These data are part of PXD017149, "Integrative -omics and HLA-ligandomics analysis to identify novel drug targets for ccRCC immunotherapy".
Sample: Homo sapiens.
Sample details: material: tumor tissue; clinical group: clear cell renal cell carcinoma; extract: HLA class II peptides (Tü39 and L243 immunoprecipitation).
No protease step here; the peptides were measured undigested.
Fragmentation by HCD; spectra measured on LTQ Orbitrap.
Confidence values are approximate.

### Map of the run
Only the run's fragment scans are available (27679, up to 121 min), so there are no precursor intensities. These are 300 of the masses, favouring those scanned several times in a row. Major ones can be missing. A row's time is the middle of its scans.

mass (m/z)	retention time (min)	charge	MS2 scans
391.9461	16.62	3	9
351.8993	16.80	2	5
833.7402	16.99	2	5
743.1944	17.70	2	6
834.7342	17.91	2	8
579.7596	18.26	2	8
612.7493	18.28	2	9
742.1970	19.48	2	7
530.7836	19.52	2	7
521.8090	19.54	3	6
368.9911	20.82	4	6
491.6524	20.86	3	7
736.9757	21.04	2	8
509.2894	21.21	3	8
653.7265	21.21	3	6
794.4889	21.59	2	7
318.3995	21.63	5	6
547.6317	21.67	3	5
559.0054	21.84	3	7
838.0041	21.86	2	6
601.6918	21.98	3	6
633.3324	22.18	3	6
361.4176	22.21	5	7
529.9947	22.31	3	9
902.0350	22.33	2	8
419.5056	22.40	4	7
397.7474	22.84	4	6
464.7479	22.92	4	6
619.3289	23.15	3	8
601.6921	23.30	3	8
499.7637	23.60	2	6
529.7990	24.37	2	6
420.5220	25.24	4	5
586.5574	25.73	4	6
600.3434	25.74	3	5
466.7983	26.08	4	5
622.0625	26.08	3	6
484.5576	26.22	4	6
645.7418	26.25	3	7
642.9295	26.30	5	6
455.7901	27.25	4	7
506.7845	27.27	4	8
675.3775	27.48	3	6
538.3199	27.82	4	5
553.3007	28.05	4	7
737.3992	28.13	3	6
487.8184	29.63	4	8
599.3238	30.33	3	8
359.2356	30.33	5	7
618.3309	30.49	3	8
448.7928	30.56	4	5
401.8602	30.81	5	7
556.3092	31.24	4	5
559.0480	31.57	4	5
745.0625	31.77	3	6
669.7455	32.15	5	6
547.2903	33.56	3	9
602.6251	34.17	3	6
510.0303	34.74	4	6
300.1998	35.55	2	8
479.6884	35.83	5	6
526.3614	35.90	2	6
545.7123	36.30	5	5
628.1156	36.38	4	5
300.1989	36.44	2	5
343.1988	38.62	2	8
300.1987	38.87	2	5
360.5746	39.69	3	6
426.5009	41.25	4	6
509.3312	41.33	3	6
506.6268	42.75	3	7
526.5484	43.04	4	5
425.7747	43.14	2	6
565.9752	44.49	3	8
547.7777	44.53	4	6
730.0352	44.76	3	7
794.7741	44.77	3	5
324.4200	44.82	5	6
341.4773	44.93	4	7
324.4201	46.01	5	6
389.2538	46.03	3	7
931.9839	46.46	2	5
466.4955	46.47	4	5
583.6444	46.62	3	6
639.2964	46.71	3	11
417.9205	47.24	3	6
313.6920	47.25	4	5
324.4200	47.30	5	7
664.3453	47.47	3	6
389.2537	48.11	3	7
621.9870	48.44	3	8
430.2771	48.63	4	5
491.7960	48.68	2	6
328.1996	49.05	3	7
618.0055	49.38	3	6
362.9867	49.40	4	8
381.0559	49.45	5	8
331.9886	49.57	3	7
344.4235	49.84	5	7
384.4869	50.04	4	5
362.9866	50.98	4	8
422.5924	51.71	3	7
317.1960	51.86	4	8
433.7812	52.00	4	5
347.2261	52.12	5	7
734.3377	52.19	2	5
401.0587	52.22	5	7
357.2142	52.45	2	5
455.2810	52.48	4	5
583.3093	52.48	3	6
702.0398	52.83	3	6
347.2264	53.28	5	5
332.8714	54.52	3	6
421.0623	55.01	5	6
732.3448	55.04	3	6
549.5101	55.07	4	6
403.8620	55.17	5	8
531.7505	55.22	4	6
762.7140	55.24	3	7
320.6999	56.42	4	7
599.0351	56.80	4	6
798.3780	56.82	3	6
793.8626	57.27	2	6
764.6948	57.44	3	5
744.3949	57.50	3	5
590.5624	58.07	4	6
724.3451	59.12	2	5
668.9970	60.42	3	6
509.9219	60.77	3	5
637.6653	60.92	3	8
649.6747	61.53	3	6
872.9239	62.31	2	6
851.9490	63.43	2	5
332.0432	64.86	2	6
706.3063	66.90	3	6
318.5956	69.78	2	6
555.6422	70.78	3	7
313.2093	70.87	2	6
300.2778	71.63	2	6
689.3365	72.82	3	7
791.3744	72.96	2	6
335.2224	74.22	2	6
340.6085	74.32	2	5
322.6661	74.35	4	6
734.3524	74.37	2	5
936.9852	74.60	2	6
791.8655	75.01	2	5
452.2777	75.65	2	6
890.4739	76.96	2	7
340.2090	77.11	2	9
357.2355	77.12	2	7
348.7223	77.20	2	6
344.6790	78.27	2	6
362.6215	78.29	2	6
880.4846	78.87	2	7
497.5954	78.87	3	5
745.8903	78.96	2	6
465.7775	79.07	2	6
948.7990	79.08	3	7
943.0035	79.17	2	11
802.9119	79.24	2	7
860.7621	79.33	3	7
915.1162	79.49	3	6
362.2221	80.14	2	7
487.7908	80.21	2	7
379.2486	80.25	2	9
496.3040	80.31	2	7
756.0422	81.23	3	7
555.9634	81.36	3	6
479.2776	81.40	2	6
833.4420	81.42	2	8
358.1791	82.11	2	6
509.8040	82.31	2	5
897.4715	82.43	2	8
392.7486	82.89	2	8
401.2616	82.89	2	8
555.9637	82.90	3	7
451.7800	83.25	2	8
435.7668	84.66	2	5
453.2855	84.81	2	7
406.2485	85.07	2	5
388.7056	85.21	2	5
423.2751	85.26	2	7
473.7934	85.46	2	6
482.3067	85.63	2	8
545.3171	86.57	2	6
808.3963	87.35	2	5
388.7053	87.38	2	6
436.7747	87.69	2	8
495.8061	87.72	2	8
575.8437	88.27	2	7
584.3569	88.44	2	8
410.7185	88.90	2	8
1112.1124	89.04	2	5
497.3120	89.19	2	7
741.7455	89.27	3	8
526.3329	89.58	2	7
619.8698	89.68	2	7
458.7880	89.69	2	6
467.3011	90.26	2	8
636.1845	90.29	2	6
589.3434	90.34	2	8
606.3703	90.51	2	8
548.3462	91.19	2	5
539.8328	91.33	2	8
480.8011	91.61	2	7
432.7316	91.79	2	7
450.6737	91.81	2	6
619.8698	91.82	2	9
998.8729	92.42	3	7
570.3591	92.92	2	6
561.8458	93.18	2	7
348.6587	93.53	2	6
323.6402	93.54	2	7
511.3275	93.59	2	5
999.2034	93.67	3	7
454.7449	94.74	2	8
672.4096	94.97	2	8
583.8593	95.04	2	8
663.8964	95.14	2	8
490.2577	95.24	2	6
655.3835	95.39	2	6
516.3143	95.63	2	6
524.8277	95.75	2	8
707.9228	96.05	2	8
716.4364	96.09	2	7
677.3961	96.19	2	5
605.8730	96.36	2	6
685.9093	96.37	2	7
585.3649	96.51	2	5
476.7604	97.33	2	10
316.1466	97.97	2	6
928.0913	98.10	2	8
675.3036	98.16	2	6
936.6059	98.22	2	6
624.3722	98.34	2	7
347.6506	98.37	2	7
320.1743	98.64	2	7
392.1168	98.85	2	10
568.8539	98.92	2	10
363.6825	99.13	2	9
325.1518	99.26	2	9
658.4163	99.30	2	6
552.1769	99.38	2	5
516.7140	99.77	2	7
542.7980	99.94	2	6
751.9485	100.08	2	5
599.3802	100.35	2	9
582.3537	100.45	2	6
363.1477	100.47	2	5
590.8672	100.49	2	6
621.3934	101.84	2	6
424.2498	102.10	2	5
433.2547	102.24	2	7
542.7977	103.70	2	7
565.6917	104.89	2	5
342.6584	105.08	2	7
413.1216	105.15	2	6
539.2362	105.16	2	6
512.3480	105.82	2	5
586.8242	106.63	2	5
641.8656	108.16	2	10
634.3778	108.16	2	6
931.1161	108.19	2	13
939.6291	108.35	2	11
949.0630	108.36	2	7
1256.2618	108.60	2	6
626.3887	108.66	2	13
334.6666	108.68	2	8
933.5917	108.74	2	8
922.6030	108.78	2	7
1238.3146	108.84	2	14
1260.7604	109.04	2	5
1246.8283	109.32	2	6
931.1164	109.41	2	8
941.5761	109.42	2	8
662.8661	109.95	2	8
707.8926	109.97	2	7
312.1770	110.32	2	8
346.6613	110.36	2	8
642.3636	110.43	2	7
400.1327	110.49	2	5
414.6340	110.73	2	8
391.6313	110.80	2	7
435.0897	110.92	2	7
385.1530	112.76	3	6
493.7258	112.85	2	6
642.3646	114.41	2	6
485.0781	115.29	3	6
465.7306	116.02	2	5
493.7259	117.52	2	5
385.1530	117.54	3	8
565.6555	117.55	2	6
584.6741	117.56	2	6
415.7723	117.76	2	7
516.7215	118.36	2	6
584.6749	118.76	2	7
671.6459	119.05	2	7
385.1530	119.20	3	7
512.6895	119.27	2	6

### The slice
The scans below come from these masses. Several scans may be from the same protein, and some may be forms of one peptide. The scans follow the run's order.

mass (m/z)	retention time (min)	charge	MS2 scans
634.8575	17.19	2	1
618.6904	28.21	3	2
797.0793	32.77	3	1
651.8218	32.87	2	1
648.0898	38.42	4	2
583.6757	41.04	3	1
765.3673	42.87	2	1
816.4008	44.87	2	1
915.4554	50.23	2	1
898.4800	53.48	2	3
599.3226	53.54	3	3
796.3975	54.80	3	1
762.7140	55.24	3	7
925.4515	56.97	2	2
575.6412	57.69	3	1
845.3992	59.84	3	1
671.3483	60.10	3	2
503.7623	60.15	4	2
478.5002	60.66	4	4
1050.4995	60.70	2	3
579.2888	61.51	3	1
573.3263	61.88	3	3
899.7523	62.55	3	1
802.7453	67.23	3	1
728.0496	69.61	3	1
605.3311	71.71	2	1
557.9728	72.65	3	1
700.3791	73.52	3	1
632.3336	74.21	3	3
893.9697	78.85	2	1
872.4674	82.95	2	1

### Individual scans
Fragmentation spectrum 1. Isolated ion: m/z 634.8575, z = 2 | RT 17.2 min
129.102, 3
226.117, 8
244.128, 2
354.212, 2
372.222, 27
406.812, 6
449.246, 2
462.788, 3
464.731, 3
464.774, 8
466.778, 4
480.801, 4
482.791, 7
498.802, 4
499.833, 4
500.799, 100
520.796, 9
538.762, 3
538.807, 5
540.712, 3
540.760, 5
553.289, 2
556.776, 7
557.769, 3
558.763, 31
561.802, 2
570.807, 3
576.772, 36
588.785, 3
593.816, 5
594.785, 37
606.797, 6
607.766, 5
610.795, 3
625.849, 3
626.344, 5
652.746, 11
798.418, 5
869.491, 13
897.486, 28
Suggested sequence: RSAPGGGSKVPQK, probability 90%
Peak labels: 897.486: b10; 372.222: y3; 869.491: a10; 626.344: parent-NH3++; 798.418: b9; 625.849: parent-H2O++; 129.102: y1-H2O; 561.802: b12++; 449.246: b10++; 553.289: b12-NH3++; 354.212: y3-H2O

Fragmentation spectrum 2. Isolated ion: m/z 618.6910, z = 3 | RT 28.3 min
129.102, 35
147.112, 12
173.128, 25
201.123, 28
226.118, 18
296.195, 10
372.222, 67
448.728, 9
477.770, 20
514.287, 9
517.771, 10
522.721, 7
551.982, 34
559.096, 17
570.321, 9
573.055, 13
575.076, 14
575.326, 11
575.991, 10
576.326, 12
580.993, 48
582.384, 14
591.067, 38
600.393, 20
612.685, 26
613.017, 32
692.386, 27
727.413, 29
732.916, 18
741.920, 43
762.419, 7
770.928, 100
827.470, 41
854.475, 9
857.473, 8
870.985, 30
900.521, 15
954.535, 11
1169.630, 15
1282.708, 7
Compared with scan 1, the neutral mass is about 585.35 Da heavier. Shared peaks include that scan's y3. Shifted by that mass, divided by the ion's charge: scan 1's b10++ to 741.920 (b16++ here), b12++ to 854.475 (b18++ here).
Suggested sequence: LSISGKRSAPGGGSKVPQK, probability 99%
Peak labels: 770.928: y16++; 372.222: y3; 580.993: y18+++; 741.920: b16++; 827.470: y17++; 129.102: y1-H2O; 551.982: y17+++; 613.017: parent-NH3+++; 870.985: y18++; 727.413: y15++; 201.123: b2; 692.386: b15++; 612.685: parent-H2O+++; 173.128: a2; 477.770: y10++; 226.118: PQ internal; 732.916: b16-H2O++; 900.521: b9; 147.112: y1; 954.535: y10; 296.195: b3-H2O; 514.287: y16+++; 854.475: b18++; 857.473: y9; 762.419: y16-NH3++

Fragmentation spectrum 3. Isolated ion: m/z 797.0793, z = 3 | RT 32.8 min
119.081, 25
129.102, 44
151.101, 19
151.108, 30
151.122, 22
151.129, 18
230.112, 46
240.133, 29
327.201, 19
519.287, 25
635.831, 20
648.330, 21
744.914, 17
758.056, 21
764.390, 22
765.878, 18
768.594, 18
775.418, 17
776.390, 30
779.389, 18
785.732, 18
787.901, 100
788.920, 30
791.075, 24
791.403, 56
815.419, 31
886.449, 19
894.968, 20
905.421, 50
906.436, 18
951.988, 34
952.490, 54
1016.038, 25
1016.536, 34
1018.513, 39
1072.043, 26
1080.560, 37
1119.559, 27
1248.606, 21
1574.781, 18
Suggested sequence: TQEKNTLPTKETIEQEKRSE, probability 99%
Peak labels: 787.901: y13++; 791.403: parent-NH3+++; 952.490: y16++ M+1; 905.421: y7; 230.112: b2; 1018.513: y8; 1080.560: y18++; 1016.536: y17++ M+1; 951.988: y16++; 815.419: b7; 776.390: y6; 1119.559: y9; 1072.043: y18-NH3++; 1016.038: y17++; 519.287: y4; 791.075: parent-H2O+++; 648.330: y5; 1248.606: y10; 635.831: b11++; 894.968: y15++; 327.201: PTK internal; 886.449: y15-NH3++; 779.389: y13-NH3++; 1574.781: y13

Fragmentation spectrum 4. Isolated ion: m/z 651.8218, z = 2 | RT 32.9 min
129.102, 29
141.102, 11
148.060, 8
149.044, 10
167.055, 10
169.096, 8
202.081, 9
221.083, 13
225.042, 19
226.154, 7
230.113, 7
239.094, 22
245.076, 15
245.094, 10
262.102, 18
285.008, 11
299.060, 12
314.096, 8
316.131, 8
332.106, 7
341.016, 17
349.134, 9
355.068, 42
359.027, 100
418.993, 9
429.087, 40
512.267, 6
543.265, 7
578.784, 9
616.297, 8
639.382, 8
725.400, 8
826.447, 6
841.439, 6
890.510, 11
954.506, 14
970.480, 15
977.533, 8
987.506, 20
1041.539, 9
Suggested sequence: APM(ox)PKLATQSNE, probability 99%
Peak labels: 987.506: y9; 262.102: y2; 970.480: y9-NH3; 245.076: y2-NH3; 954.506: b9; 141.102: a2; 890.510: b9-CH4SO; 349.134: y3; 1041.539: b10; 725.400: b7; 148.060: y1; 977.533: b10-CH4SO; 169.096: b2; 316.131: b3; 639.382: PKLATQ internal; 616.297: y11++; 332.106: y3-NH3; 826.447: b8; 512.267: b10-H2O++

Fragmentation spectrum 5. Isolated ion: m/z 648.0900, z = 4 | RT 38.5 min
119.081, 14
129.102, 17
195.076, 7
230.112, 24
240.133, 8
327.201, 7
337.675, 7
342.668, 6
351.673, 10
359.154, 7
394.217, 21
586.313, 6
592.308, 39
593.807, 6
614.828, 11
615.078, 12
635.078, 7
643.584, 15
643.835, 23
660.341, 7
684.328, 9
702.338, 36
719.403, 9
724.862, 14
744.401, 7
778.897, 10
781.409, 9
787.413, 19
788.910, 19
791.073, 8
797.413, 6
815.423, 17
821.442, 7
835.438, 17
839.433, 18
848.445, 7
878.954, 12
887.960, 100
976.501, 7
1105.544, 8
Relative to scan 3, the neutral mass is about 200.11 Da heavier. Recurring here: that scan's b2 and b7. Moved by the same mass, divided by the ion's charge: scan 3's y4 to 719.403 (y6 here), y5 to 848.445 (y7 here), y6 to 976.501 (y8 here), y7 to 1105.544 (y9 here), y13++ to 887.960 (y15++ here).
Suggested sequence: TQEKNTLPTKETIEQEKRSEIS, probability 99%
Peak labels: 887.960: y15++; 592.308: y15+++; 702.338: b6; 230.112: b2; 643.835: parent-NH3++++; 787.413: y20+++; 788.910: y13++; 839.433: y14++; 815.423: b7; 643.584: parent-H2O++++; 724.862: y12++; 878.954: y15-H2O++; 351.673: b6++; 719.403: y6; 684.328: b6-H2O; 1105.544: y9; 791.073: b20+++; 660.341: y11++; 848.445: y7; 327.201: PTK internal; 744.401: y19+++; 976.501: y8; 359.154: b3; 797.413: b7-H2O; 342.668: b6-H2O++

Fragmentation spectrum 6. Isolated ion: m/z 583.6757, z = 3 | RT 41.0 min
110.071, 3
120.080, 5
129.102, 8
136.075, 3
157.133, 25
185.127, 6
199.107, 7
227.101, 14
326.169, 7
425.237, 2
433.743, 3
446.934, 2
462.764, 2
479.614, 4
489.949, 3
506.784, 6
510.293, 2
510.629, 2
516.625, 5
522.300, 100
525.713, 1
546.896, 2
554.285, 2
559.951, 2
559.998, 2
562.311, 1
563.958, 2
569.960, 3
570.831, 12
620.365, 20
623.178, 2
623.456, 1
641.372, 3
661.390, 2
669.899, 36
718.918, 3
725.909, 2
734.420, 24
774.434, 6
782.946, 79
Suggested sequence: ALPEVVKSQRPLQRQ, probability 99%
Peak labels: 522.300: y13+++; 782.946: y13++; 669.899: y11++; 157.133: a2; 734.420: y12++; 620.365: y10++; 227.101: PE internal; 570.831: y9++; 199.107: PE-CO internal; 326.169: PEV internal; 506.784: y8++; 774.434: y13-NH3++; 185.127: b2; 641.372: y5; 489.949: y12+++; 559.998: y14+++; 725.909: y12-NH3++; 661.390: y11-NH3++; 510.293: b5; 425.237: PEVV internal

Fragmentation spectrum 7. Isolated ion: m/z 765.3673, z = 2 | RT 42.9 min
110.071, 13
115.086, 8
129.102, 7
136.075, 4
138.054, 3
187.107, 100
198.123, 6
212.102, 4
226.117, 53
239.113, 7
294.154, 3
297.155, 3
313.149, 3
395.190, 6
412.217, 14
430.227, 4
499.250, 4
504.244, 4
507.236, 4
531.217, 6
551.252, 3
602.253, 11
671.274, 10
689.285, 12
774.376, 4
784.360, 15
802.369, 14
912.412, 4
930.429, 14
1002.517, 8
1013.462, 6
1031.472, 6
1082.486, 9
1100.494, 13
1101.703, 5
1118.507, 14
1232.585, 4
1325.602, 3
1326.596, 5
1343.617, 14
Suggested sequence: HTEYASIQTSPQPA, probability 99%
Peak labels: 187.107: y2; 226.117: PQ internal; 784.360: b7-H2O; 930.429: b8; 1118.507: b10; 1343.617: b12; 412.217: y4; 802.369: b7; 110.071: immonium H; 1100.494: b10-H2O; 689.285: b6; 602.253: b5; 671.274: b6-H2O; 239.113: b2; 395.190: y4-NH3; 198.123: PQ-CO internal; 1031.472: b9; 1013.462: b9-H2O; 531.217: b4; 1326.596: b12-NH3; 430.227: SIQT internal; 507.236: b9-H2O++; 774.376: a7; 912.412: b8-H2O; 136.075: immonium Y; 499.250: y5; 1325.602: b12-H2O; 313.149: SPQ internal; 297.155: y3-H2O

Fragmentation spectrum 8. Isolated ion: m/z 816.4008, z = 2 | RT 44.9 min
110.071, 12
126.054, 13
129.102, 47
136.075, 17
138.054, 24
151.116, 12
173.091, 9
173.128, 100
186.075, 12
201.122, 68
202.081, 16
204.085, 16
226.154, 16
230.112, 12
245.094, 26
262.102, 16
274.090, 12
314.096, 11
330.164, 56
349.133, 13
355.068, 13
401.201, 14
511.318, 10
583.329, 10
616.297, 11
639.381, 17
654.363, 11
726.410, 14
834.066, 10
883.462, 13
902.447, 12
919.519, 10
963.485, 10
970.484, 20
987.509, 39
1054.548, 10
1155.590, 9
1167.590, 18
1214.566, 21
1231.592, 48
Relative to scan 4, the neutral mass is about 329.16 Da heavier. The peaks in common include scan 4's y2, y3, y9 and y11++. Moved by the same mass: that scan's b7 to 1054.548 (b10 here).
Suggested sequence: TVEAPM(ox)PKLATQSNE, probability 99%
Peak labels: 173.128: a2; 201.122: b2; 330.164: b3; 1231.592: y11; 987.509: y9; 245.094: PM(ox) internal; 1214.566: y11-NH3; 970.484: y9-NH3; 1167.590: y11-CH4SO; 639.381: PKLATQ internal; 262.102: y2; 226.154: PK internal; 202.081: SN internal; 401.201: b4; 349.133: y3; 230.112: TQ internal; 654.363: PM(ox)PKLA internal; 616.297: y11++; 1054.548: b10; 919.519: b9-CH4SO; 511.318: PKLAT internal; 173.091: AT internal

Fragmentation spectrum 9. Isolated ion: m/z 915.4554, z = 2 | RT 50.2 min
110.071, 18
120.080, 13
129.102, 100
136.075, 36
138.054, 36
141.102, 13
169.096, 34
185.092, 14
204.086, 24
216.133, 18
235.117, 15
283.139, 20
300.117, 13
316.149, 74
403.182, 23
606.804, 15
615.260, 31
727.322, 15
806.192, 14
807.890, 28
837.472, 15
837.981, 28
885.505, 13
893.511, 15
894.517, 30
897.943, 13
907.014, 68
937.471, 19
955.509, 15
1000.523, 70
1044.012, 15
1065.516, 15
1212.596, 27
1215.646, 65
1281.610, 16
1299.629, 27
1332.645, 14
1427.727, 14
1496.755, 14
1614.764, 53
Suggested sequence: SKPGQFIRSVDPDSPAE, probability 90%
Peak labels: 316.149: y3; 1215.646: b11; 1614.764: y15; 615.260: y6; 807.890: y15++; 403.182: y4; 283.139: PGQ internal; 216.133: b2; 1496.755: b14-H2O; 1332.645: y12; 1427.727: b13; 300.117: PDS internal; 120.080: immonium F

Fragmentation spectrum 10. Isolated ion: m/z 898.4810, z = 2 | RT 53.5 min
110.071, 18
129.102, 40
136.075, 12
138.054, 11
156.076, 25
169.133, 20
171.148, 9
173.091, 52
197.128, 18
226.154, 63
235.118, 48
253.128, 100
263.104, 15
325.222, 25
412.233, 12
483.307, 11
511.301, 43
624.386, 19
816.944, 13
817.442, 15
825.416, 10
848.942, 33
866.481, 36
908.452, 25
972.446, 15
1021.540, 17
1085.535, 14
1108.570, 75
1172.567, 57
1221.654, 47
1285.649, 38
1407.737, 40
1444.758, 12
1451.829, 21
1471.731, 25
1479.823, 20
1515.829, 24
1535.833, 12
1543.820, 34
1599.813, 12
Suggested sequence: VPKWISIM(ox)TERSVPH, probability 99%
Peak labels: 253.128: y2; 1108.570: y10-CH4SO; 226.154: PK internal; 1172.567: y10; 235.118: y2-H2O; 1221.654: y11-CH4SO; 511.301: b4; 1407.737: y12-CH4SO; 1285.649: y11; 866.481: parent-CH4SO++; 1543.820: b13; 848.942: y14++; 908.452: y8-CH4SO; 1471.731: y12; 156.076: y1; 325.222: b3; 1515.829: a13; 169.133: a2; 1479.823: b13-CH4SO; 624.386: b5; 197.128: b2; 110.071: immonium H; 1021.540: y9-CH4SO; 972.446: y8; 817.442: y14-CH4SO++ M+1; 1085.535: y9; 816.944: y14-CH4SO++; 1599.813: y13; 1444.758: b12; 412.233: PKW internal; 1535.833: y13-CH4SO; 483.307: a4; 825.416: y7

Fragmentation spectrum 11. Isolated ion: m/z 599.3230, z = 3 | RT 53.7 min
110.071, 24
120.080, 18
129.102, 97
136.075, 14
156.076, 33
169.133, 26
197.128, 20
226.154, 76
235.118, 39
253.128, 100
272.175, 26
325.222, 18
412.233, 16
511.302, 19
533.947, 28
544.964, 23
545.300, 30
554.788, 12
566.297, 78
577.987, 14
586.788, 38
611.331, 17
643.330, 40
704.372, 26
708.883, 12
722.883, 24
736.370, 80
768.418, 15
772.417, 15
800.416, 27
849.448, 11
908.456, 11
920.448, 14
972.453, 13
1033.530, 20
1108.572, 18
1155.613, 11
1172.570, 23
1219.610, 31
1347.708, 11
Same neutral mass as scan 10, at another charge and at about the same time. Recurring here: that scan's b2, b3, b4, y1, y2, y8 and y10.
Suggested sequence: VPKWISIM(ox)TERSVPH, probability 99%
Peak labels: 253.128: y2; 736.370: y12++; 566.297: y14+++; 226.154: PK internal; 643.330: y11++; 235.118: y2-H2O; 586.788: y10++; 156.076: y1; 533.947: y13+++; 800.416: y13++; 704.372: y12-CH4SO++; 169.133: a2; 110.071: immonium H; 722.883: b12++; 1172.570: y10; 197.128: b2; 511.302: b4; 325.222: b3; 1108.572: y10-CH4SO; 611.331: y11-CH4SO++; 412.233: PKW internal; 768.418: y13-CH4SO++; 772.417: b13++; 577.987: parent-CH4SO+++; 972.453: y8; 554.788: y10-CH4SO++; 908.456: y8-CH4SO

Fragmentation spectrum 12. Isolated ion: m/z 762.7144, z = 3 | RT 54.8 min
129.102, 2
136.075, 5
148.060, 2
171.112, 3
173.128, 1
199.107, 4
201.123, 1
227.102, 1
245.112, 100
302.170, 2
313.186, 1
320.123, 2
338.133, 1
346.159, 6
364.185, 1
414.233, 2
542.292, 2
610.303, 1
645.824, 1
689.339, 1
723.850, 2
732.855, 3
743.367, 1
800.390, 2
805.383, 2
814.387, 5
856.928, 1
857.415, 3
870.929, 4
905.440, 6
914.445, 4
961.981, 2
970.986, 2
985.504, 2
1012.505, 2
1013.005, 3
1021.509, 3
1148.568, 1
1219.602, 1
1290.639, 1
Suggested sequence: TPSKQSNNKYAASSYLSLTPE, probability 99%
Peak labels: 245.112: y2; 346.159: y3; 905.440: b17-H2O++; 814.387: b15++; 136.075: immonium Y; 914.445: b17++; 870.929: b16++; 199.107: b2; 732.855: b14++; 1021.509: b19++; 171.112: a2; 1013.005: b19-NH3++; 857.415: b8; 805.383: b15-H2O++; 970.986: b18++; 723.850: b14-H2O++; 961.981: b18-H2O++; 542.292: b5; 1012.505: b19-H2O++; 414.233: b4; 148.060: y1; 302.170: SLT internal; 320.123: SSY-H2O internal; 985.504: b9; 689.339: b13++; 173.128: LS-CO internal; 338.133: SSY internal; 1219.602: b11; 201.123: LS internal; 1290.639: b12; 645.824: b12++; 610.303: b11++; 227.102: y2-H2O; 1148.568: b10; 364.185: SYL internal; 743.367: b7; 313.186: PSK internal

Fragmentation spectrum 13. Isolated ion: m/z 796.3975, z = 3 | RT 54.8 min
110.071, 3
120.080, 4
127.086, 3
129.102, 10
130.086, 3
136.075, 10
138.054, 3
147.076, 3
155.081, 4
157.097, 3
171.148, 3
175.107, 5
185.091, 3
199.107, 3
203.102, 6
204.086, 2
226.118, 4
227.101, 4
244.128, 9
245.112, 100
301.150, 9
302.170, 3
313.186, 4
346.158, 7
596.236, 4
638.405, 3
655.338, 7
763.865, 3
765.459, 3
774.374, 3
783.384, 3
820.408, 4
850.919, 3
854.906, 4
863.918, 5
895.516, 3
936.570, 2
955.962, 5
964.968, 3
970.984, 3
Against scan 12, the neutral mass is about 101.05 Da heavier. Shared peaks include that scan's y2 and y3. Moved by the same mass, divided by the ion's charge: scan 12's b14++ to 783.384 (b15++ here), b17++ to 964.968 (b18++ here).
Suggested sequence: TTPSKQSNNKYAASSYLSLTPE, probability 60%
Peak labels: 245.112: y2; 136.075: immonium Y; 346.158: y3; 203.102: b2; 175.107: a2; 955.962: b18-H2O++; 863.918: y16-H2O++; 313.186: PSK internal; 227.101: y2-H2O; 763.865: y14-NH3++; 199.107: TP internal; 783.384: b15++; 964.968: b18++; 185.091: b2-H2O; 774.374: b15-H2O++; 302.170: SLT internal

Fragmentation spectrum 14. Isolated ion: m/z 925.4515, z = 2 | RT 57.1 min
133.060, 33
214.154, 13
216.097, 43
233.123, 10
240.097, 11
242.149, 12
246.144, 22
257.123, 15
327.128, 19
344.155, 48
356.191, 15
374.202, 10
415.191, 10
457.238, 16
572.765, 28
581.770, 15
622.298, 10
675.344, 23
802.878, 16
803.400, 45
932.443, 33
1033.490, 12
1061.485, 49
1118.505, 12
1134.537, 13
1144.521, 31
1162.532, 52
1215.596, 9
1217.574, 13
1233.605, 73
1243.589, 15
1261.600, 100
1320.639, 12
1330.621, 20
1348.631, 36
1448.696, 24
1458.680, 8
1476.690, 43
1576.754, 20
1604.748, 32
Suggested sequence: EERFLQEETVSQQIN, probability 99%
Peak labels: 1261.600: b10; 1233.605: a10; 1162.532: b9; 1061.485: b8; 344.155: SQQ internal; 803.400: b6; 216.097: SQ internal; 1476.690: b12; 1348.631: b11; 133.060: y1; 932.443: b7; 1604.748: b13; 1144.521: b9-H2O; 572.765: b9-H2O++; 1448.696: a12; 675.344: b5; 246.144: y2; 1576.754: a13; 1330.621: b11-H2O; 802.878: b13++; 457.238: SQQI internal; 1243.589: b10-H2O; 257.123: QQ internal; 356.191: y3-H2O; 581.770: b9++; 1134.537: a9; 214.154: LQ-CO internal; 1033.490: a8; 1320.639: a11; 242.149: LQ internal; 622.298: b10-H2O++; 415.191: b3; 374.202: y3; 1458.680: b12-H2O

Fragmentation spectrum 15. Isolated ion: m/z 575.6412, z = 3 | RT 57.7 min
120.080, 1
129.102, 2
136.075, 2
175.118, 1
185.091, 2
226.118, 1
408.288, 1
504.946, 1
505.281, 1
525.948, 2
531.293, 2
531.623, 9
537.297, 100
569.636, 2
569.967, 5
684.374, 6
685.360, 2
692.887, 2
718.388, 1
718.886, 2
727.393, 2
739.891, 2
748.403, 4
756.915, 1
Suggested sequence: DPQGIRAWVAWRNR, probability 90%
Peak labels: 537.297: y13+++; 684.374: y11-NH3++; 569.967: parent-NH3+++; 748.403: y12-NH3++; 569.636: parent-H2O+++; 692.887: y11++; 685.360: y5-NH3; 185.091: a2; 718.886: b12++; 175.118: y1; 505.281: y12+++ M+1; 756.915: y12++; 504.946: y12+++

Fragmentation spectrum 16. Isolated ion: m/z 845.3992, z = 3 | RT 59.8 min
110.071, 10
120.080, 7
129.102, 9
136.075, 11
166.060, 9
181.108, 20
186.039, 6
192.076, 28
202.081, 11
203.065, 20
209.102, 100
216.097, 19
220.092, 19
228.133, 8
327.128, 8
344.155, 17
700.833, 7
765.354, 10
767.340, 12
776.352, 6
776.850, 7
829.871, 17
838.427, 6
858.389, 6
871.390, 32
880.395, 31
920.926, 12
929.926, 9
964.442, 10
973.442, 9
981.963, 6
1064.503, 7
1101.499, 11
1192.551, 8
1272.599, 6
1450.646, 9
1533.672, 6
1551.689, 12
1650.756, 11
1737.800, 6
Suggested sequence: AHPEYEERFLQEETVSQQINS, probability 99%
Peak labels: 209.102: b2; 871.390: b14-H2O++; 880.395: b14++; 181.108: a2; 203.065: y2-NH3; 216.097: SQ internal; 220.092: y2; 344.155: SQQ internal; 829.871: b13++; 920.926: b15-H2O++; 202.081: y2-H2O; 1101.499: b18++; 136.075: immonium Y; 110.071: immonium H; 765.354: b12++; 964.442: b16-H2O++; 973.442: b16++; 929.926: b15++; 228.133: IN internal; 120.080: immonium F; 700.833: b11++; 1272.599: b10

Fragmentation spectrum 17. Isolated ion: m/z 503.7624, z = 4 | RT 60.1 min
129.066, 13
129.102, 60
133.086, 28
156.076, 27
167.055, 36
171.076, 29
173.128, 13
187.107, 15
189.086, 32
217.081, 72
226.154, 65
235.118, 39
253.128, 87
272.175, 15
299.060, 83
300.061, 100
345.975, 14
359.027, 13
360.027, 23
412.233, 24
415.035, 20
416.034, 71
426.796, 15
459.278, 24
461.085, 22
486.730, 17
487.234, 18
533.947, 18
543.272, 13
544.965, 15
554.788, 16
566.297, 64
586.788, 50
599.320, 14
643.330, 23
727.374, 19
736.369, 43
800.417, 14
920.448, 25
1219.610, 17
Relative to scan 10, this peptide measures about 216.07 Da heavier. Recurring here: scan 10's y1 and y2. Shifted by that mass: that scan's b4 to 727.374 (b6 here).
Suggested sequence: TDVPKWISIM(ox)TERSVPH, probability 99%
Peak labels: 253.128: y2; 217.081: b2; 566.297: y14+++; 586.788: y10++; 736.369: y12++; 235.118: y2-H2O; 189.086: a2; 156.076: y1; 412.233: PKW internal; 643.330: y11++; 727.374: b6; 533.947: y13+++; 487.234: y8++ M+1; 486.730: y8++; 554.788: y10-CH4SO++; 599.320: y15+++; 800.417: y13++; 543.272: y9++

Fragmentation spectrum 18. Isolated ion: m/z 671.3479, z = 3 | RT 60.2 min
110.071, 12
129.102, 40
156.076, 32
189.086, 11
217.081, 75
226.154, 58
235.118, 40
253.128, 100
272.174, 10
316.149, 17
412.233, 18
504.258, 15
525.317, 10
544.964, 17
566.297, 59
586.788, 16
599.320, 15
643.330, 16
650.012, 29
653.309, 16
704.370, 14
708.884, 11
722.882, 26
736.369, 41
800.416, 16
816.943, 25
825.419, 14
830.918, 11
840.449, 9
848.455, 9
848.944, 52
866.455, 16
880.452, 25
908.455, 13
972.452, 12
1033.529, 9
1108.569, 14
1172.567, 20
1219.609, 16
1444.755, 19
The same neutral mass as scan 17, in a different charge state and at about the same time. The peaks in common include scan 17's y1, y2, y10++, y11++, y12++, y13++, y14+++ and y15+++.
Suggested sequence: TDVPKWISIM(ox)TERSVPH, probability 99%
Peak labels: 253.128: y2; 217.081: b2; 566.297: y14+++; 226.154: PK internal; 848.944: y14++; 736.369: y12++; 235.118: y2-H2O; 156.076: y1; 650.012: parent-CH4SO+++; 880.452: b15++; 816.943: y14-CH4SO++; 1172.567: y10; 412.233: PKW internal; 316.149: b3; 643.330: y11++; 800.416: y13++; 586.788: y10++; 599.320: y15+++; 825.419: y7; 1108.569: y10-CH4SO; 704.370: y12-CH4SO++; 908.455: y8-CH4SO; 972.452: y8; 110.071: immonium H; 830.918: b14++; 189.086: a2; 525.317: PKWI internal

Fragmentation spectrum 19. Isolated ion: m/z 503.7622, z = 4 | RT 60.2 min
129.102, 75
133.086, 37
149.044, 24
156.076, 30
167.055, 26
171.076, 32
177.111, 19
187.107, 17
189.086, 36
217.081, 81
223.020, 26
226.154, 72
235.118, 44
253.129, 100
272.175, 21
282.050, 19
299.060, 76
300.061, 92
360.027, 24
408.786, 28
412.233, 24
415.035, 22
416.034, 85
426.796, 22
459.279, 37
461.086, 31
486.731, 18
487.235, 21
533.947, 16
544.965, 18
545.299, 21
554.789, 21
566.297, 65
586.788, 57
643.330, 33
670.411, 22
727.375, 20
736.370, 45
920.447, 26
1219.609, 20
Same precursor as scan 17 and at about the same time. The peaks in common include scan 17's y1, y2, y8++, y10++, y11++, y12++, y13+++ and y14+++.
Suggested sequence: TDVPKWISIM(ox)TERSVPH, probability 99%
Peak labels: 253.129: y2; 217.081: b2; 566.297: y14+++; 586.788: y10++; 736.370: y12++; 235.118: y2-H2O; 189.086: a2; 643.330: y11++; 156.076: y1; 412.233: PKW internal; 487.235: y8++ M+1; 554.789: y10-CH4SO++; 727.375: b6; 486.731: y8++; 533.947: y13+++

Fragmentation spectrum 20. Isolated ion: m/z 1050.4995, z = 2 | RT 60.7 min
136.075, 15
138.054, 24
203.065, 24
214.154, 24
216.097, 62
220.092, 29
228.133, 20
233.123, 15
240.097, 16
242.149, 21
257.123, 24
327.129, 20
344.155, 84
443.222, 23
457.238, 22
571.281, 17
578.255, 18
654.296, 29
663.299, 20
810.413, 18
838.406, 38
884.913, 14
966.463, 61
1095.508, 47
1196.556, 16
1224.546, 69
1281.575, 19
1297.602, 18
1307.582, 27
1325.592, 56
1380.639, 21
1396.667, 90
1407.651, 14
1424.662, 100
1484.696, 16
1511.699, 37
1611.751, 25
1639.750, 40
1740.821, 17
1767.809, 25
Against scan 16, the neutral mass is about 434.19 Da lighter. The peaks in common include scan 16's y2. Shifted by that mass, divided by the ion's charge: scan 16's b10 to 838.406 (b6 here), b14++ to 663.299 (b10++ here).
Suggested sequence: YEERFLQEETVSQQINS, probability 99%
Peak labels: 1424.662: b11; 1396.667: a11; 344.155: SQQ internal; 1224.546: b9; 216.097: SQ internal; 966.463: b7; 1325.592: b10; 1095.508: b8; 1639.750: b13; 838.406: b6; 1511.699: b12; 654.296: b10-H2O++; 220.092: y2; 1307.582: b10-H2O; 1611.751: a13; 1767.809: b14; 203.065: y2-NH3; 214.154: LQ-CO internal; 257.123: QQ internal; 443.222: y4-H2O; 457.238: SQQI internal; 242.149: LQ internal; 228.133: IN internal; 663.299: b10++; 1297.602: a10; 810.413: a6; 578.255: b4; 571.281: y5-H2O; 1196.556: a9; 136.075: immonium Y

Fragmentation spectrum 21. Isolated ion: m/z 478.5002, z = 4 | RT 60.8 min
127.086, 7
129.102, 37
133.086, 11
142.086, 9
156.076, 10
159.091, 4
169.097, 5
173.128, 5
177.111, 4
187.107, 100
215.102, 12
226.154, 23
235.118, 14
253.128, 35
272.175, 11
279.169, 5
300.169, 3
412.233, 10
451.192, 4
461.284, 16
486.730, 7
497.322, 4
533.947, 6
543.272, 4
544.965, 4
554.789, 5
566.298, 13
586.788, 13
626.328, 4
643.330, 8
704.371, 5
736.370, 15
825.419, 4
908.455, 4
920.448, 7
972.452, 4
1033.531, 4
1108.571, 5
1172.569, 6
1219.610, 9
Relative to scan 19, the neutral mass is about 101.05 Da lighter. Recurring here: that scan's y1, y2, y8++, y10++, y11++, y12++, y13+++ and y14+++. Moved by the same mass: that scan's b6 to 626.328 (b5 here).
Suggested sequence: DVPKWISIM(ox)TERSVPH, probability 99%
Peak labels: 187.107: a2; 253.128: y2; 226.154: PK internal; 736.370: y12++; 235.118: y2-H2O; 586.788: y10++; 566.298: y14+++; 215.102: b2; 272.175: WI-CO internal; 156.076: y1; 412.233: PKW internal; 643.330: y11++; 486.730: y8++; 1172.569: y10; 533.947: y13+++; 554.789: y10-CH4SO++; 704.371: y12-CH4SO++; 1108.571: y10-CH4SO; 825.419: y7; 543.272: y9++; 626.328: b5; 908.455: y8-CH4SO; 972.452: y8; 159.091: immonium W; 300.169: WI internal

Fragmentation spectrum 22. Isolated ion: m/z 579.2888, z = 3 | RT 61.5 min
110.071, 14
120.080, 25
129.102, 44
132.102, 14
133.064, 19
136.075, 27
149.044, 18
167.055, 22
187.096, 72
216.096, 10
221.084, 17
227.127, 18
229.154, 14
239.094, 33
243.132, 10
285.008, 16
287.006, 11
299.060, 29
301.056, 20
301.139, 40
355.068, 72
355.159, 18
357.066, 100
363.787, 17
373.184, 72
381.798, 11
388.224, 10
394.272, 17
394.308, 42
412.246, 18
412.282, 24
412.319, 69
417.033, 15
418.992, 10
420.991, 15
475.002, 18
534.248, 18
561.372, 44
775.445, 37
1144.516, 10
Suggested sequence: EERFLQEETVSQQI, probability 60%
Peak labels: 120.080: immonium F; 132.102: y1; 243.132: y2-NH3; 388.224: y3; 1144.516: b9-H2O

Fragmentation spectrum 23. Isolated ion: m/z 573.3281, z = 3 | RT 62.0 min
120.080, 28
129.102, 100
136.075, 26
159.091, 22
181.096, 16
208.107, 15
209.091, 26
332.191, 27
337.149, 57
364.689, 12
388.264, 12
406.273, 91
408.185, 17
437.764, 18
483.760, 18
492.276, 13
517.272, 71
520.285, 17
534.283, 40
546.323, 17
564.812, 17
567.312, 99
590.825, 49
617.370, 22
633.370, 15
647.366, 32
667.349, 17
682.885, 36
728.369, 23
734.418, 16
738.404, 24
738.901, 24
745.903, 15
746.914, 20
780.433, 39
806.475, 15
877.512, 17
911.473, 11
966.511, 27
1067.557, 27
Suggested sequence: VKEFSHIAFLTIKGAG, probability 90%
Peak labels: 120.080: immonium F; 332.191: y4; 728.369: b6; 877.512: y9; 546.323: y6; 806.475: y8; 745.903: y14++; 364.689: b6++

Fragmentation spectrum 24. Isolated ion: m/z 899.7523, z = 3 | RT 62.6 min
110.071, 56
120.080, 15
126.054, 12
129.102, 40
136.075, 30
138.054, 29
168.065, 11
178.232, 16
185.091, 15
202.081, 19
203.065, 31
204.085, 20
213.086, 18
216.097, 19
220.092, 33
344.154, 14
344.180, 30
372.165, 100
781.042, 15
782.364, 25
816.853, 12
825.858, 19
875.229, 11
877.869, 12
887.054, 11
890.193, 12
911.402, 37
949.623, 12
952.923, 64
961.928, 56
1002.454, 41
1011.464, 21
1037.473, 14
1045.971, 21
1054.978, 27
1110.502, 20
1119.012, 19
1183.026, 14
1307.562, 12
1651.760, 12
Compared with scan 16, this peptide measures about 163.06 Da heavier. Recurring here: scan 16's y2. Moved by the same mass, divided by the ion's charge: that scan's b2 to 372.165 (b3 here), b11++ to 782.364 (b12++ here), b13++ to 911.402 (b14++ here), b14++ to 961.928 (b15++ here), b15++ to 1011.464 (b16++ here).
Suggested sequence: YAHPEYEERFLQEETVSQQINS, probability 90%
Peak labels: 372.165: b3; 952.923: b15-H2O++; 961.928: b15++; 110.071: immonium H; 1002.454: b16-H2O++; 911.402: b14++; 220.092: y2; 203.065: y2-NH3; 136.075: immonium Y; 1054.978: b17++; 782.364: b12++; 1011.464: b16++; 1045.971: b17-H2O++; 1110.502: b18-NH3++; 202.081: y2-H2O; 1119.012: b18++; 216.097: SQ internal; 120.080: immonium F; 1183.026: b19++; 344.154: SQQ internal

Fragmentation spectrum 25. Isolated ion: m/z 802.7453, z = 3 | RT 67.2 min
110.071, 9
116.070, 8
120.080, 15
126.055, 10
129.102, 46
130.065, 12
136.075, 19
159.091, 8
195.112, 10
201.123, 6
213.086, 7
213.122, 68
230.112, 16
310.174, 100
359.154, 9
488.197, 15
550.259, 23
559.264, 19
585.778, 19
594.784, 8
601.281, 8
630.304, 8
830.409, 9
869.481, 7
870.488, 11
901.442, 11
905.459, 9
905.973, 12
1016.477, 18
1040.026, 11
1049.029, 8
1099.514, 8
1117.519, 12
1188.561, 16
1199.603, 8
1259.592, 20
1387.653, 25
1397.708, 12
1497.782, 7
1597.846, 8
Suggested sequence: TQEEIVAKVREVSQPDWTPPP, probability 90%
Peak labels: 310.174: y3; 213.122: y2; 230.112: b2; 488.197: b4; 1040.026: b18-H2O++; 195.112: y2-H2O; 905.459: b16++; 359.154: b3; 601.281: b5; 1049.029: b18++; 116.070: y1; 1597.846: b14; 159.091: immonium W; 213.086: b2-NH3
Looks chimeric with: DLRSWTAADTAAQIS (2+), giving 830.409: b7; 901.442: b8; 1016.477: b9; 1117.519: b10; 1188.561: b11; 1259.592: b12; 1387.653: b13

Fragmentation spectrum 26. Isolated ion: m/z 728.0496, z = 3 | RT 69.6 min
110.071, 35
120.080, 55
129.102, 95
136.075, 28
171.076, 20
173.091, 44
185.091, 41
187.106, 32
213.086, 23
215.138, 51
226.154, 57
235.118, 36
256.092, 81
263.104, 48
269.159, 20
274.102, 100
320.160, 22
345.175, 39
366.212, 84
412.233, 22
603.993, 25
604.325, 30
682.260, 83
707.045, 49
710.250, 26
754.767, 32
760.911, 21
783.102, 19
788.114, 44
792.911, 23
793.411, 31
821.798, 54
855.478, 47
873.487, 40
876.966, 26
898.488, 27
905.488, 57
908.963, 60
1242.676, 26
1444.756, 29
Suggested sequence: GTDVPKWISIM(ox)TERSVPHL, probability 90%
Peak labels: 274.102: b3; 366.212: y3; 256.092: b3-H2O; 908.963: b16++; 905.488: y15++; 873.487: y15-CH4SO++; 110.071: immonium H; 793.411: y13++ M+1; 792.911: y13++; 412.233: PKW internal; 760.911: y13-CH4SO++; 269.159: y2

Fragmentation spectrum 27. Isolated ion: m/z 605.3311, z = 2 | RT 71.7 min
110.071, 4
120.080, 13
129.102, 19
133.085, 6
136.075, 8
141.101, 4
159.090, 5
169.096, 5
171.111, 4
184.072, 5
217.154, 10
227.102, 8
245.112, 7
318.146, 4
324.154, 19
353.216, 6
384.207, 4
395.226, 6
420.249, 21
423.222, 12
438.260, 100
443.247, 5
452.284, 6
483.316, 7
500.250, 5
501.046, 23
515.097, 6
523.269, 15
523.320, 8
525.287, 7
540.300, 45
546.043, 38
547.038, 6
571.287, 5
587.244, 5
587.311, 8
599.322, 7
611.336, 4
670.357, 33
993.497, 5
Suggested sequence: VAM(ox)PALAPPEVV, probability 99%
Peak labels: 540.300: y5; 670.357: b7; 324.154: PPE internal; 423.222: PPEV internal; 217.154: y2; 599.322: b6; 353.216: PALA internal; 443.247: y4; 993.497: b10; 611.336: y6; 318.146: b3; 171.111: b2

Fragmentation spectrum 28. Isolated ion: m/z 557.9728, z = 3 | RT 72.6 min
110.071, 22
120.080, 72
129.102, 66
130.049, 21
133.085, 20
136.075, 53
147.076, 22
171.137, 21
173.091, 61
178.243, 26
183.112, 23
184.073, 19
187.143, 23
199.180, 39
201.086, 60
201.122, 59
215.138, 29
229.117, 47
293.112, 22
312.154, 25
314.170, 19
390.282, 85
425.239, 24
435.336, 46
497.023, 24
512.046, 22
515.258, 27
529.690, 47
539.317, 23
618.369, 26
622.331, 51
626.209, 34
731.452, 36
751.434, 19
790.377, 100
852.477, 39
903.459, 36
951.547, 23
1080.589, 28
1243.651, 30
Suggested sequence: EVTIVNILTNRSNAQ, probability 90%
Peak labels: 790.377: y7; 201.086: y2-NH3; 201.122: a2; 229.117: b2; 903.459: y8; 1080.589: b10-NH3; 618.369: b11-H2O++; 312.154: b3-H2O; 425.239: b4-H2O; 147.076: y1; 130.049: y1-NH3; 751.434: b7-H2O

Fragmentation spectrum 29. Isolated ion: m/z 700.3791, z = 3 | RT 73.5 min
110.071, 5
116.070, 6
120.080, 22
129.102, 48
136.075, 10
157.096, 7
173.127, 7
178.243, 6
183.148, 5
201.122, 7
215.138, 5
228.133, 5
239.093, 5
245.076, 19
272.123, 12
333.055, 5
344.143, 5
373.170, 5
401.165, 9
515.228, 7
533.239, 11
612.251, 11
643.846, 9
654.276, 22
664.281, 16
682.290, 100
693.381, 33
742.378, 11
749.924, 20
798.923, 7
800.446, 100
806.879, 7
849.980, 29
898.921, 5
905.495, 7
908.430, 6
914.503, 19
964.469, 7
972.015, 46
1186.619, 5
Suggested sequence: GVDEVTIVNILTNRSNAQR, probability 90%
Peak labels: 800.446: y14++; 129.102: a2; 972.015: y17++; 693.381: y12++; 849.980: y15++; 749.924: y13++; 245.076: DE internal; 914.503: y16++; 272.123: b3; 401.165: b4; 643.846: y11++; 157.096: b2; 173.127: VT-CO internal; 905.495: y16-H2O++; 201.122: VT internal; 215.138: TI internal; 344.143: VDE internal; 373.170: a4; 228.133: NI internal

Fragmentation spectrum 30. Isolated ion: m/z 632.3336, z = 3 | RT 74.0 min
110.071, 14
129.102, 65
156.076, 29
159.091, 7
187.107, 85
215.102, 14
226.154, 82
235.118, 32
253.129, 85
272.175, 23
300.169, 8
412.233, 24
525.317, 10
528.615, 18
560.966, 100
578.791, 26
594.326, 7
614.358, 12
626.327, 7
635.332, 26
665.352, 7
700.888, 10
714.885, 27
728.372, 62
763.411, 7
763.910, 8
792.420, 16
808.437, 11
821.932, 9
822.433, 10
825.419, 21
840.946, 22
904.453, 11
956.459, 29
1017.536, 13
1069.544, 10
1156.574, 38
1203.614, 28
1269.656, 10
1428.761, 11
Against scan 21, the neutral mass is about 15.99 Da lighter. Recurring here: scan 21's b2, b5, y1, y2 and y7. Shifted by that mass, divided by the ion's charge: scan 21's y8 to 956.459, y10 to 1156.574, y10++ to 578.791, y11++ to 635.332, y12++ to 728.372.
Suggested sequence: DVPKWISIMTERSVPH, probability 99%
Peak labels: 560.966: y14+++; 253.129: y2; 187.107: a2; 226.154: PK internal; 728.372: y12++; 1156.574: y10; 235.118: y2-H2O; 956.459: y8; 156.076: y1; 635.332: y11++; 578.791: y10++; 412.233: PKW internal; 272.175: WI-CO internal; 840.946: y14++; 825.419: y7; 528.615: y13+++; 792.420: y13++; 215.102: b2; 110.071: immonium H; 808.437: b7-H2O; 822.433: b14++ M+1; 1069.544: y9; 525.317: PKWI internal; 1269.656: y11; 821.932: b14++; 300.169: WI internal; 626.327: b5; 159.091: immonium W

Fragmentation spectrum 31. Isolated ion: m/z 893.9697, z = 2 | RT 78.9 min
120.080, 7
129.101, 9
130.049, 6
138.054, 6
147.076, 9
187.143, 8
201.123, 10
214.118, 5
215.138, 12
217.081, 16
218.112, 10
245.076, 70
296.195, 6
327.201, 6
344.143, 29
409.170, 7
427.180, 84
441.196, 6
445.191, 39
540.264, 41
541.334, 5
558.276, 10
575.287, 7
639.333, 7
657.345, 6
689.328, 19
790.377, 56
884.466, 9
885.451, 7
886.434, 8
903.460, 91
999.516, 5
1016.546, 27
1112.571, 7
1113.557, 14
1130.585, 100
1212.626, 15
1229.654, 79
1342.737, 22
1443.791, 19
Compared with scan 28, the neutral mass is about 115.03 Da heavier. The peaks in common include scan 28's y1, y7 and y8. Shifted by that mass: scan 28's b2 to 344.143 (b3 here).
Suggested sequence: DEVTIVNILTNRSNAQ, probability 99%
Peak labels: 1130.585: y10; 903.460: y8; 427.180: b4-H2O; 1229.654: y11; 245.076: b2; 790.377: y7; 540.264: b5-H2O; 445.191: b4; 344.143: b3; 1016.546: y9; 1342.737: y12; 1443.791: y13; 689.328: y6; 217.081: a2; 1113.557: y10-NH3; 215.138: TI internal; 201.123: VT internal; 558.276: b5; 218.112: y2; 884.466: b8; 147.076: y1; 886.434: y8-NH3; 187.143: TI-CO internal; 575.287: y5; 639.333: b6-H2O; 1112.571: y10-H2O; 885.451: parent-NH3++; 327.201: IVN internal; 657.345: b6; 130.049: y1-NH3; 214.118: VN internal; 999.516: y9-NH3

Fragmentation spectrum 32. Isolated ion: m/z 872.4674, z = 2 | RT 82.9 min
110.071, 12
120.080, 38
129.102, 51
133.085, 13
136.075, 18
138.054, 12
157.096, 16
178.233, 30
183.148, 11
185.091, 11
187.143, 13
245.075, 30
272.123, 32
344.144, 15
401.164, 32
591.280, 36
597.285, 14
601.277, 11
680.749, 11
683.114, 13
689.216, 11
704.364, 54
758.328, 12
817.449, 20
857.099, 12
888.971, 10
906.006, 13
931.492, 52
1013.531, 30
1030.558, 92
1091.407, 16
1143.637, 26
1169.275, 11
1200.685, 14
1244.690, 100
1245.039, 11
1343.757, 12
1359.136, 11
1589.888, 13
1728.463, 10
Compared with scan 29, this peptide measures about 355.20 Da lighter. Recurring here: that scan's b2, b3 and b4.
Suggested sequence: GVDEVTIVNILTNRSN, probability 99%
Peak labels: 1244.690: y11; 1030.558: y9; 704.364: y6; 931.492: y8; 129.102: a2; 591.280: y5; 401.164: b4; 272.123: b3; 245.075: DE internal; 1013.531: y9-NH3; 1143.637: y10; 817.449: y7; 157.096: b2; 344.144: VDE internal; 1343.757: y12; 601.277: b6

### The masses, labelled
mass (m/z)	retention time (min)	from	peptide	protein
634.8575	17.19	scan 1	RSAPGGGSKVPQK	NPM1
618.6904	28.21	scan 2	LSISGKRSAPGGGSKVPQK	NPM1
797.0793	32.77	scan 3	TQEKNTLPTKETIEQEKRSE	TMSB10
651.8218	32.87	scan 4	APM(ox)PKLATQSNE	HSPB1
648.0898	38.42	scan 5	TQEKNTLPTKETIEQEKRSEIS	TMSB10
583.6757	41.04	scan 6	ALPEVVKSQRPLQRQ	OLFML2B
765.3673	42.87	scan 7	HTEYASIQTSPQPA	SIRPA
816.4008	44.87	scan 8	TVEAPM(ox)PKLATQSNE	HSPB1
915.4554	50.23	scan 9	SKPGQFIRSVDPDSPAE	NHERF1
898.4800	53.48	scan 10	VPKWISIM(ox)TERSVPH	ANXA2 (or a close relative)
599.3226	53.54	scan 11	VPKWISIM(ox)TERSVPH	ANXA2 (or a close relative)
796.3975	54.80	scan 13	TTPSKQSNNKYAASSYLSLTPE (uncertain)	IGLC2 (or a close relative), if the peptide is right
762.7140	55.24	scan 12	TPSKQSNNKYAASSYLSLTPE	IGLC2 (or a close relative)
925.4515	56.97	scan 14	EERFLQEETVSQQIN	OLFML2B
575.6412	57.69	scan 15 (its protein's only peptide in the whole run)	DPQGIRAWVAWRNR	LYZ (rests on one peptide)
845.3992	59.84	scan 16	AHPEYEERFLQEETVSQQINS	OLFML2B
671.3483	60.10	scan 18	TDVPKWISIM(ox)TERSVPH	ANXA2 (or a close relative)
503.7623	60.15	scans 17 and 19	TDVPKWISIM(ox)TERSVPH	ANXA2 (or a close relative)
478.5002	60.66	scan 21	DVPKWISIM(ox)TERSVPH	ANXA2 (or a close relative)
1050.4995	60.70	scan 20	YEERFLQEETVSQQINS	OLFML2B
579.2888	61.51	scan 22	EERFLQEETVSQQI (uncertain)	OLFML2B, if the peptide is right
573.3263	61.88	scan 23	VKEFSHIAFLTIKGAG	CTSA
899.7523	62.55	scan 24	YAHPEYEERFLQEETVSQQINS	OLFML2B
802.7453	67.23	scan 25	TQEEIVAKVREVSQPDWTPPP	PDIA4
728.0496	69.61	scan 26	GTDVPKWISIM(ox)TERSVPHL	ANXA2 (or a close relative)
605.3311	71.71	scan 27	VAM(ox)PALAPPEVV	RAN
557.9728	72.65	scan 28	EVTIVNILTNRSNAQ	ANXA2
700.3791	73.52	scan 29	GVDEVTIVNILTNRSNAQR	ANXA2
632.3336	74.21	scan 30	DVPKWISIMTERSVPH	ANXA2 (or a close relative)
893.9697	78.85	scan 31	DEVTIVNILTNRSNAQ	ANXA2
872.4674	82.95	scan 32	GVDEVTIVNILTNRSN	ANXA2

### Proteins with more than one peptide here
- Scans 1 and 2: 2 peptides of Nucleophosmin (NPM1, P06748). These scans cover residues 136-154 of its 294 residues.
- Scans 3 and 5: 2 peptides of Thymosin beta-10 (TMSB10, P63313). These scans cover residues 23-44 of its 44 residues.
- Scans 4 and 8: 2 peptides of Heat shock protein beta-1 (HSPB1, P04792). These scans cover residues 164-178 of its 205 residues.
- Scans 6, 14, 16, 20 and 24: 5 peptides of Olfactomedin-like protein 2B (OLFML2B, Q68BL8). These scans cover residues 237-258 and 268-282 of its 750 residues. Scan 22 may belong here too.
- Scans 10, 11, 17, 18, 19, 21, 26, 28, 29, 30, 31 and 32: 8 peptides of Annexin A2 (ANXA2, P07355). These scans cover residues 50-68 and 207-225 of its 339 residues. 4 of the peptides could also come from a close relative.